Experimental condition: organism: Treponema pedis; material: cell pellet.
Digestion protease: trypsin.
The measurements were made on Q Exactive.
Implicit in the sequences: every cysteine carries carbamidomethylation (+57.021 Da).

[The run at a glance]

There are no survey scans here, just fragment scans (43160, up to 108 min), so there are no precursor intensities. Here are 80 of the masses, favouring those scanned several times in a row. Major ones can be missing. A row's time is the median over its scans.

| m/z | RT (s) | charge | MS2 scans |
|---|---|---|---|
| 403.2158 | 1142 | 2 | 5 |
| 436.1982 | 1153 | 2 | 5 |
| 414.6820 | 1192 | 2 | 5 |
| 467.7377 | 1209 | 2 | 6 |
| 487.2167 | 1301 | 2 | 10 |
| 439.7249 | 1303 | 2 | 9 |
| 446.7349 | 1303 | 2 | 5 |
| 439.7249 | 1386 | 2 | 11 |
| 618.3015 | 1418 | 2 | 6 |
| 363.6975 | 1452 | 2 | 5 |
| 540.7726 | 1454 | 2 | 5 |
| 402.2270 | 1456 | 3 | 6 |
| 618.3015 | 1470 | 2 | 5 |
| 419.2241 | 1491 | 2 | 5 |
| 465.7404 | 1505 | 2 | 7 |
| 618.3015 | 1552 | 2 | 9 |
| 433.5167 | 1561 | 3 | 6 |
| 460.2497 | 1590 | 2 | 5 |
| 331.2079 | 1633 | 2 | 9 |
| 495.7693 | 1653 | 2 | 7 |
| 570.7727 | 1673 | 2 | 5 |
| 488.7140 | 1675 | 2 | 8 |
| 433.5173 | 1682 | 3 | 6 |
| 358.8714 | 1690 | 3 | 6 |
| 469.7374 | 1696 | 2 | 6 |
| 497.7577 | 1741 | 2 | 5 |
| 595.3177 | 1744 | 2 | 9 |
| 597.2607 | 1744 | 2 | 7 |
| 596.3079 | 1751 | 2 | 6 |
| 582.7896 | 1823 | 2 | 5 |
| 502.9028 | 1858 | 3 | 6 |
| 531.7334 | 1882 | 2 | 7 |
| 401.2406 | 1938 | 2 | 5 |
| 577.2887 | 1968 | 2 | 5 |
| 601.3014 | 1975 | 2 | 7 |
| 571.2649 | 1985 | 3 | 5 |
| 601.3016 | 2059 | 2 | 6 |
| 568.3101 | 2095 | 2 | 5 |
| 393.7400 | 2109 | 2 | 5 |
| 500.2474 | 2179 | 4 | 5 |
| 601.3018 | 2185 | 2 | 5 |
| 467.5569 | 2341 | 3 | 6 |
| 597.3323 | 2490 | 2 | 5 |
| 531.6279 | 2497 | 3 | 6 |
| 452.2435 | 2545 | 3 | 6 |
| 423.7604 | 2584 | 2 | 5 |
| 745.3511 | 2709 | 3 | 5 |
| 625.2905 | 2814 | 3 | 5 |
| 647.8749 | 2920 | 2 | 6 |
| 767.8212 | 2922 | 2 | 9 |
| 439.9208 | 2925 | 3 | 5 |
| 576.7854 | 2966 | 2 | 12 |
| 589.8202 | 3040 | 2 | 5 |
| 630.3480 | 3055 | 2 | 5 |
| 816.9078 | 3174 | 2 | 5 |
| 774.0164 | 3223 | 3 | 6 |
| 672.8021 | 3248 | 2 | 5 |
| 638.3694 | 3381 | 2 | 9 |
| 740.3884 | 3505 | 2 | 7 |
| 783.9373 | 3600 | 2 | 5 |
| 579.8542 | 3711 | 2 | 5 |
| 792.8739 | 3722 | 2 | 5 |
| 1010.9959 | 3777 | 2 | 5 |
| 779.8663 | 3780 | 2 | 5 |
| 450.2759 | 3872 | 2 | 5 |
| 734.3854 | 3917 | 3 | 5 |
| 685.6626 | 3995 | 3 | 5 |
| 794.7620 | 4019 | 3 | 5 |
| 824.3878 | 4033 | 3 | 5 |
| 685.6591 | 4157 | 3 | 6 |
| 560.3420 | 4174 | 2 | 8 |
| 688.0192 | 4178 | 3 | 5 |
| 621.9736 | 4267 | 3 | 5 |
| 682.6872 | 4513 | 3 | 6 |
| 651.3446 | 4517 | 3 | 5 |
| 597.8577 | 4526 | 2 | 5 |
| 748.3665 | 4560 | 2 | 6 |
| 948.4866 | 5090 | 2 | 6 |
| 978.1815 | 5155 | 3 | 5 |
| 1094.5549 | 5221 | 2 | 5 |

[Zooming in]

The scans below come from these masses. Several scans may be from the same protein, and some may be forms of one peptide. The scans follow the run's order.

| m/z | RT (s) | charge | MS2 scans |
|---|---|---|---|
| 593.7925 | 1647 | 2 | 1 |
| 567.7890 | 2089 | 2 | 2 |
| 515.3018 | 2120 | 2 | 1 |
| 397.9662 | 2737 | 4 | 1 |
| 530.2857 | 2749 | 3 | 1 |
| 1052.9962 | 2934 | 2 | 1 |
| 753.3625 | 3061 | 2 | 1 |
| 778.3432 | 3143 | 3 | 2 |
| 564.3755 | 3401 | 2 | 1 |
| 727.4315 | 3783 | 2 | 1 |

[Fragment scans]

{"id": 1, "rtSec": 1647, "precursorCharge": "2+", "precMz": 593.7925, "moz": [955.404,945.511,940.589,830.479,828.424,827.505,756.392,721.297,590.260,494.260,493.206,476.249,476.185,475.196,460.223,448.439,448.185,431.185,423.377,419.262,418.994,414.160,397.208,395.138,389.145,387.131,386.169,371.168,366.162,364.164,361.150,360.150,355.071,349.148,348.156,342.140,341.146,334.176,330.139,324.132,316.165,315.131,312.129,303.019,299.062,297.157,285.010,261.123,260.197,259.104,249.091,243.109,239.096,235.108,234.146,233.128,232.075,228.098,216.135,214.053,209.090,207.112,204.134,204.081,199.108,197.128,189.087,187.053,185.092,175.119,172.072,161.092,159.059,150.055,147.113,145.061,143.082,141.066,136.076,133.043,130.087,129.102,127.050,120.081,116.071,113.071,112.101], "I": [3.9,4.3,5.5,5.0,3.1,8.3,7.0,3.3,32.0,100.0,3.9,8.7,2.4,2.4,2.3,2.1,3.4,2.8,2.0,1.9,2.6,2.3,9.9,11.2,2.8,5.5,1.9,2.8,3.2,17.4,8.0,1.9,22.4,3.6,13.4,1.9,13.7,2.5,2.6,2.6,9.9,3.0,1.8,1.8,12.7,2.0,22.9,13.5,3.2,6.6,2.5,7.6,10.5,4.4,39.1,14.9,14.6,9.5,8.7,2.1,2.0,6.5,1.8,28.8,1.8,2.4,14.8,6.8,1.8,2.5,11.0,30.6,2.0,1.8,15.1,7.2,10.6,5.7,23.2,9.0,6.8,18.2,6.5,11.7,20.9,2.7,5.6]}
Identified fragments:
y1 +K 147.113
y2 +S 234.146
y3 +Y 397.208
y4 +P 494.260
y6 +YV 756.392
b2 +TS 189.087
b4 +GN 360.150
b5 +A 431.185
y1-18 129.102
y1-17 130.087
y2-18 216.135
y4-18 476.249
b3-18 228.098
b4-18 342.140
b5-17 414.160
a2 161.092
int GNA 243.109
int SGN 259.104
int SGNA 330.139
int AYV 334.176
int PYS 348.156
int NAY 349.148
Imm-Y 136.076
Leading candidate: TSGNAYVPYSK, probability 99%
Further peaks fit a co-eluting peptide: CAYAMPECGK [z=2] - y2 204.134, b2 232.075, y3 364.164, b3 395.138, y4 493.206, y5 590.260, y6 721.297, y8 955.404

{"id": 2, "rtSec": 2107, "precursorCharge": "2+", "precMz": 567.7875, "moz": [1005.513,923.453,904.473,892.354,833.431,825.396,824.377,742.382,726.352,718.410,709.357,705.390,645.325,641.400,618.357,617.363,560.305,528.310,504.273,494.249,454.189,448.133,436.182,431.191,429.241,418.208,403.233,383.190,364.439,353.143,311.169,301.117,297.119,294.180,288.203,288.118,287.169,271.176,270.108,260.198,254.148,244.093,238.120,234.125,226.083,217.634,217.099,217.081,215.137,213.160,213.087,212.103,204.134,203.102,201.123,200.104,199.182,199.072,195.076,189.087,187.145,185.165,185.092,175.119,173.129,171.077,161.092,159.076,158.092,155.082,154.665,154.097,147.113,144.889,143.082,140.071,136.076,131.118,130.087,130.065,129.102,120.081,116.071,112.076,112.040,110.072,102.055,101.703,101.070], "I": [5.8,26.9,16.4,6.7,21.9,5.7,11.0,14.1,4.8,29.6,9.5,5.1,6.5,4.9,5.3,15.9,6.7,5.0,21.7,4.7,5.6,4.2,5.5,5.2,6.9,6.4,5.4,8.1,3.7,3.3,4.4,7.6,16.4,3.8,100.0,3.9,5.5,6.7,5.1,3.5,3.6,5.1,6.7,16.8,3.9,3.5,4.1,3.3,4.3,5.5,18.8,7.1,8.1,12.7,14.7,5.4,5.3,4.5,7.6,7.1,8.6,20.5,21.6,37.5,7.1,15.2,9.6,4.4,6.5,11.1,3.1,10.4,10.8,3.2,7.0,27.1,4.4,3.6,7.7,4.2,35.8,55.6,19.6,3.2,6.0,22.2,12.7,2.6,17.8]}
Identified fragments:
y1 +R 175.119
y2 +L 288.203
y3 +D 403.233
y4 +T 504.273
y5 +L 617.363
y6 +T 718.410
y7 +D 833.431
y8 +A 904.473
y9 +T 1005.513
y1-17 158.092
y2-17 271.176
b2-18 213.087
a1 102.055
a2 203.102
int TAD-18 270.108
int TAD 288.118
Leading candidate: ETADTLTDLR, probability 99%

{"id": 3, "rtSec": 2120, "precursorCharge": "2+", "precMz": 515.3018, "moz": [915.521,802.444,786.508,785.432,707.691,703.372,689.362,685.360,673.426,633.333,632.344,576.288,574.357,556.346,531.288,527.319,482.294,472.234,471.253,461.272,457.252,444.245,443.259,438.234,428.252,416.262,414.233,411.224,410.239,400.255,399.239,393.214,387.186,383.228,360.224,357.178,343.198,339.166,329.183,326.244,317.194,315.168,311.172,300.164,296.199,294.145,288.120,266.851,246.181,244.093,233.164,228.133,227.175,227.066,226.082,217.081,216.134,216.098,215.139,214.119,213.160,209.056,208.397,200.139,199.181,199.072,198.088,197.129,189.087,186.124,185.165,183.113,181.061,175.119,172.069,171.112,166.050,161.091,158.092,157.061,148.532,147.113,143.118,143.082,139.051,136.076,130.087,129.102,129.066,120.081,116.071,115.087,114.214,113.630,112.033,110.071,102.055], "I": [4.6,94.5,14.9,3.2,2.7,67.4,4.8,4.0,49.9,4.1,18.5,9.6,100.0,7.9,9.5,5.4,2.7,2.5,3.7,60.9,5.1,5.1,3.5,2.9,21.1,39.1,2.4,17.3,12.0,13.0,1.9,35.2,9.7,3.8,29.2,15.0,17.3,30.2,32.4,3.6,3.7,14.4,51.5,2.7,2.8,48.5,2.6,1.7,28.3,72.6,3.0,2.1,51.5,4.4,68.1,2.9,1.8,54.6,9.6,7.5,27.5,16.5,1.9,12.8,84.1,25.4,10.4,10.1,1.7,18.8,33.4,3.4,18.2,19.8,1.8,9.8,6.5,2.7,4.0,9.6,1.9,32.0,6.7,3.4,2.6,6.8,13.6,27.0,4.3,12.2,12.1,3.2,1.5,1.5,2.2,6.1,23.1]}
Identified fragments:
y1 +K 147.113
y2 +V 246.181
y3 +N 360.224
y4 +T 461.272
y5 +L 574.357
y6 +V 673.426
y7 +L 786.508
b2 +EN 244.093
b3 +L 357.178
y1-18 129.102
y1-17 130.087
y3-17 343.198
y4-18 443.259
y4-17 444.245
y5-18 556.346
b2-18 226.082
b2-17 227.066
b3-18 339.166
b4-18 438.234
a1 102.055
a2 216.098
a3 329.183
int TNV 315.168
int VLTN 428.252
Leading candidate: ENLVLTNVK, probability 99%
Further peaks fit a co-eluting peptide: ILVATDVAAR [z=2] - y1 175.119, b2 227.175, y3 317.194, b3 326.244, y4 416.262, y5 531.288, y7 703.372, y8 802.444, y9 915.521

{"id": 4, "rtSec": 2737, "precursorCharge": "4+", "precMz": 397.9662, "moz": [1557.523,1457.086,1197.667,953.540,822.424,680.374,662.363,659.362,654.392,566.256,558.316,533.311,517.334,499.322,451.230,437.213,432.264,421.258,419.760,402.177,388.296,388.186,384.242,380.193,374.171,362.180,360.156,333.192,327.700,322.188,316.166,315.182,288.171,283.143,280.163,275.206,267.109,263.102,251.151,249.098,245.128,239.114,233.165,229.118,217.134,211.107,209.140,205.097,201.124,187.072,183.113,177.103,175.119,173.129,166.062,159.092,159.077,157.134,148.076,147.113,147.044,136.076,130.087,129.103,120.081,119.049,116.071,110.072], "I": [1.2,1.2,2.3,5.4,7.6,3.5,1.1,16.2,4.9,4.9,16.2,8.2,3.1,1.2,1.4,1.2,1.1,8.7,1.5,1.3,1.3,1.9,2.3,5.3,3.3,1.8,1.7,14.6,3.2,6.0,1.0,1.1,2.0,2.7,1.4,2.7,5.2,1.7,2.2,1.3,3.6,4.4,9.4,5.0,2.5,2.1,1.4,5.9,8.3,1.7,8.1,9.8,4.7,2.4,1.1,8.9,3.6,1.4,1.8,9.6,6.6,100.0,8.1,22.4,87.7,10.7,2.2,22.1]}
Identified fragments:
y1 +K 147.113
y2 +K 275.206
y3 +L 388.296
y4 +E 517.334
y5 +H 654.392
y5^2 327.700
y6^2 +L 384.242
y7^2 +A 419.760
y8 +D 953.540
y10 +PF 1197.667
b2 +EV 229.118
y1-18 129.103
y1-17 130.087
y4-18 499.322
b2-18 211.107
b3-18 374.171
a2 201.124
int DA-28 159.077
int DA 187.072
int PF-28 217.134
int HE-28 239.114
int PF 245.128
int HE-18 249.098
int LH 251.151
int FD 263.102
int HE 267.109
int PFD 360.156
int LHE-18 362.180
int LHE 380.193
int DALH 437.213
int ALHE 451.230
Imm-H 110.072
Imm-F 120.081
Imm-Y 136.076
Leading candidate: EVYPFDALHELKK, probability 99%
Further peaks fit a co-eluting peptide: YGFYTHVFR [z=3] - y1 175.119, y2 322.188, y3 421.258, y4 558.316, y5 659.362, y6 822.424

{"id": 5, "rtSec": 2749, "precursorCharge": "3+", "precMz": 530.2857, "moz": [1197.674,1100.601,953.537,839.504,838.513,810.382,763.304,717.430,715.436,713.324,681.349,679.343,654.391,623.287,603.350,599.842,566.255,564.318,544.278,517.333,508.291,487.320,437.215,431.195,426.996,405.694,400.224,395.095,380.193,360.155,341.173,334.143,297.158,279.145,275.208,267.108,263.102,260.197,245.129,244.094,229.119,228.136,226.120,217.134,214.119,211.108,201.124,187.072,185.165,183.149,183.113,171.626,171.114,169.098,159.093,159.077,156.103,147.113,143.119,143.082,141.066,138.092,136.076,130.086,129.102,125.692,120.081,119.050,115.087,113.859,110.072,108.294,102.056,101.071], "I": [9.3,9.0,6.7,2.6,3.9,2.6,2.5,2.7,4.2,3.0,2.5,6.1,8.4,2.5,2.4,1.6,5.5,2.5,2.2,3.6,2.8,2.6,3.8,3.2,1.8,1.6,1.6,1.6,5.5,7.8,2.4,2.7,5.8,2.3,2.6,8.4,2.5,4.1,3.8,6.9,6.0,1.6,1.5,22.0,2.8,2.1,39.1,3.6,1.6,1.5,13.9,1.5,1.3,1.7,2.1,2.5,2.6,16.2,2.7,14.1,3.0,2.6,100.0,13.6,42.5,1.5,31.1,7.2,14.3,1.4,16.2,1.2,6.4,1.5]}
The same neutral mass as scan 4, in a different charge state and at about the same time. Shared peaks include that scan's b2, y1, y2, y4, y5, y8 and y10.
Identified fragments:
y1 +K 147.113
y2 +K 275.208
y4 +EL 517.333
y5 +H 654.391
y7 +AL 838.513
y8 +D 953.537
y9 +F 1100.601
y10 +P 1197.674
b2 +EV 229.119
y1-18 129.102
y1-17 130.086
b2-18 211.108
a1 102.056
a2 201.124
int DA-28 159.077
int DA 187.072
int PF-28 217.134
int PF 245.129
int FD 263.102
int HE 267.108
int PFD 360.155
int LHE 380.193
int PFDA 431.195
int DALH 437.215
int PFDAL 544.278
Imm-H 110.072
Imm-F 120.081
Imm-Y 136.076
Leading candidate: EVYPFDALHELKK, probability 99%

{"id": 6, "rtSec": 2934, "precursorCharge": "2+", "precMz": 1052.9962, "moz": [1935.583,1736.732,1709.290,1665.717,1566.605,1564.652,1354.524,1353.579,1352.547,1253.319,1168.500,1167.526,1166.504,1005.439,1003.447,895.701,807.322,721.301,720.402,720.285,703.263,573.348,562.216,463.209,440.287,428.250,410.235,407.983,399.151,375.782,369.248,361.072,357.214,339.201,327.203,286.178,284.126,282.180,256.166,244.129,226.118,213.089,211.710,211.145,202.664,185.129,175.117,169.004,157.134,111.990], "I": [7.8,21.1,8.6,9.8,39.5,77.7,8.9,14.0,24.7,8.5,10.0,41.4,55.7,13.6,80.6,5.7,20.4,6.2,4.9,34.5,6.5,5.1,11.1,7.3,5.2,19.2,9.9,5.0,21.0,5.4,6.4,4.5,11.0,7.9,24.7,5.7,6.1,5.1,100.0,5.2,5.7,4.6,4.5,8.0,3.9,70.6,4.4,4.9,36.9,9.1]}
Identified fragments:
y1 +R 175.117
y4 +GAC 463.209
y6 +PC 720.285
y7 +S 807.322
y9 +PV 1003.447
y10 +Y 1166.504
y12 +AD 1352.547
y14 +PD 1564.652
y15 +T 1665.717
y16 +A 1736.732
b2 +AL 185.129
b3 +A 256.166
b4 +I 369.248
b5 +A 440.287
y6-17 703.263
a2 157.134
int PD 213.089
int PDA 284.126
int IAT 286.178
int AIAT 357.214
int PDAD 399.151
int PDADY 562.216
Leading candidate: ALAIATPDADYPVSPCGACR, probability 99%

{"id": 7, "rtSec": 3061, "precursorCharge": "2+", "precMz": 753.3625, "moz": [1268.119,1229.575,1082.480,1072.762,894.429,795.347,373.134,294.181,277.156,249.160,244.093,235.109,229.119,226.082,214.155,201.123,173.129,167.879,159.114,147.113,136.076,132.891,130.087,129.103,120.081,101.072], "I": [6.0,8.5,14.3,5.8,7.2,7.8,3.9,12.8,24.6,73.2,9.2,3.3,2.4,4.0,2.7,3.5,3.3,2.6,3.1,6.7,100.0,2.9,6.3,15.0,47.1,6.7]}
Identified fragments:
y1 +K 147.113
y2 +F 294.181
y6 795.347
y7 +V 894.429
y9 +ST 1082.480
y10 +F 1229.575
b2 +YL 277.156
y1-18 129.103
y1-17 130.087
a2 249.160
int TV-28 173.129
int TV 201.123
int EN-18 226.082
int VE 229.119
int FS 235.109
int EN 244.093
int ENE 373.134
Imm-F 120.081
Imm-Y 136.076
Leading candidate: YLFSTVENEEFK, probability 99%

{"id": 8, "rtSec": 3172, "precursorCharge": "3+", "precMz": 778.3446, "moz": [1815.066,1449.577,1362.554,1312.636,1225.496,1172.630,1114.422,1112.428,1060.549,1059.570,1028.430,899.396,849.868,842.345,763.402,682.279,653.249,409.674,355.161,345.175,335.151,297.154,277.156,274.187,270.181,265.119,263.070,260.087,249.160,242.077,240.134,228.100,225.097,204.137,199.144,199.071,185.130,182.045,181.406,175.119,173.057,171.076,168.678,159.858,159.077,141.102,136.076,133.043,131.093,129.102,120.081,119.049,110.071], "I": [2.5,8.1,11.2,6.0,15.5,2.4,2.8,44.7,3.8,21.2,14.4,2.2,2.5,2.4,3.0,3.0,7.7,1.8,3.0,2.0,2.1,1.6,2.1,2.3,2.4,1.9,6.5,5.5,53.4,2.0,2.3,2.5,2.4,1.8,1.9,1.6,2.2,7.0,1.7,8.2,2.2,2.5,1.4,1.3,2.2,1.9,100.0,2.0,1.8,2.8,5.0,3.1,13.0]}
Identified fragments: -
Leading candidate: unidentified

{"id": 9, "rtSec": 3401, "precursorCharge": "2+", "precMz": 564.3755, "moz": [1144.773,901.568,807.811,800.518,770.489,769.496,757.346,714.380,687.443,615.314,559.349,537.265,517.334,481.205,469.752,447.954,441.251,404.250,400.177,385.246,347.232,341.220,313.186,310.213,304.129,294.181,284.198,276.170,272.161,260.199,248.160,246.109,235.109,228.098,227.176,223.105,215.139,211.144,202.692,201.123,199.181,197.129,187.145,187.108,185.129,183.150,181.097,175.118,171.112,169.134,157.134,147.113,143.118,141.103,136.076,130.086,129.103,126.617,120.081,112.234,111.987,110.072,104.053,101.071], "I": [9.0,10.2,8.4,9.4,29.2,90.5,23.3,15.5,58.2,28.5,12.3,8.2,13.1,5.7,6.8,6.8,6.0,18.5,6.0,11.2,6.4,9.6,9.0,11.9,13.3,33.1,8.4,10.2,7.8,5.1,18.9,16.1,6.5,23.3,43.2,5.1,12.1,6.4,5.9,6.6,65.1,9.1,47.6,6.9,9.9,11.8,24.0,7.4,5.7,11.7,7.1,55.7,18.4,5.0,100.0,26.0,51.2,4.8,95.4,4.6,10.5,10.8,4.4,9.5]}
Identified fragments:
y1 +K 147.113
y2 +T 248.160
y3 +V 347.232
y4 +G 404.250
y5 +I 517.334
y7 +GI 687.443
y8 +I 800.518
y9 +T 901.568
b2 +LL 227.176
y1-18 129.103
y1-17 130.086
b3-18 310.213
a2 199.181
int TIG 272.161
int IGI 284.198
int GIIG 341.220
int LTIG 385.246
Leading candidate: LLTIGIIGVTK, probability 99%

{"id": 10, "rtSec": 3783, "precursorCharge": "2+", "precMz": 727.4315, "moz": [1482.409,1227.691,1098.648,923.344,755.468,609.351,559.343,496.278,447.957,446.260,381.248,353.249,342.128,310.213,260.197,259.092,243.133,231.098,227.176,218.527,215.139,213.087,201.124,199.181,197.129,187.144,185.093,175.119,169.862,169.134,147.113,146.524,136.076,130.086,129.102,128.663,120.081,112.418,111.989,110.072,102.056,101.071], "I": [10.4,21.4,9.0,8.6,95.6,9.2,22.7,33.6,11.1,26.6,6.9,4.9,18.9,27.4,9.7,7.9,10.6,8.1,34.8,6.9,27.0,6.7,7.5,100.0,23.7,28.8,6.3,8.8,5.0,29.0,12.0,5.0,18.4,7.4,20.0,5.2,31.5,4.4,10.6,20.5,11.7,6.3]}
Identified fragments:
y1 +K 147.113
y2 +L 260.197
y4 +AD 446.260
y5 +L 559.343
y7 +PV 755.468
y10 +ETL 1098.648
y11 +E 1227.691
b2 +LI 227.176
y1-18 129.102
y1-17 130.086
a2 199.181
int PV-28 169.134
int TL-28 187.144
int PV 197.129
int ET-18 213.087
int TL 215.139
int ET 231.098
int IE 243.133
int EE 259.092
int LPV 310.213
int PVLA 381.248
int PVLAD 496.278
Imm-E 102.056
Leading candidate: LIEETLPVLADLK, probability 99%

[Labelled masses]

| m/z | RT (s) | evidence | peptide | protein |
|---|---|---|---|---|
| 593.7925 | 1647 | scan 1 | TSGNAYVPYSK | cdd |
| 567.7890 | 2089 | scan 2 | ETADTLTDLR | HEAT repeat domain-containing protein (S5ZWF3) |
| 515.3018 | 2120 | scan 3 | ENLVLTNVK | cdd |
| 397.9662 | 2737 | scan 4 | EVYPFDALHELKK | cdd |
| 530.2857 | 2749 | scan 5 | EVYPFDALHELKK | cdd |
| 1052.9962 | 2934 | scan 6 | ALAIATPDADYPVSPCGACR | cdd |
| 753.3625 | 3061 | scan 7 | YLFSTVENEEFK | HEAT repeat domain-containing protein (S5ZWF3) |
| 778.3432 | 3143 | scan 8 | unknown | - |
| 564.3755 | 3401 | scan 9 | LLTIGIIGVTK | HEAT repeat domain-containing protein (S5ZWF3) |
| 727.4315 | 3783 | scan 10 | LIEETLPVLADLK | HEAT repeat domain-containing protein (S5ZWF3) |

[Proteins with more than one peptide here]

- Scans 1, 3, 4, 5 and 6: 4 peptides of Cytidine deaminase (cdd, S5ZPX8, Treponema pedis). These scans cover residues 17-27, 76-95 and 115-136 of its 136 residues.
- Scans 2, 7, 9 and 10: 4 peptides of HEAT repeat domain-containing protein (TPE_2241, S5ZWF3, Treponema pedis). These scans cover residues 31-40, 89-99, 114-125 and 273-285 of its 399 residues.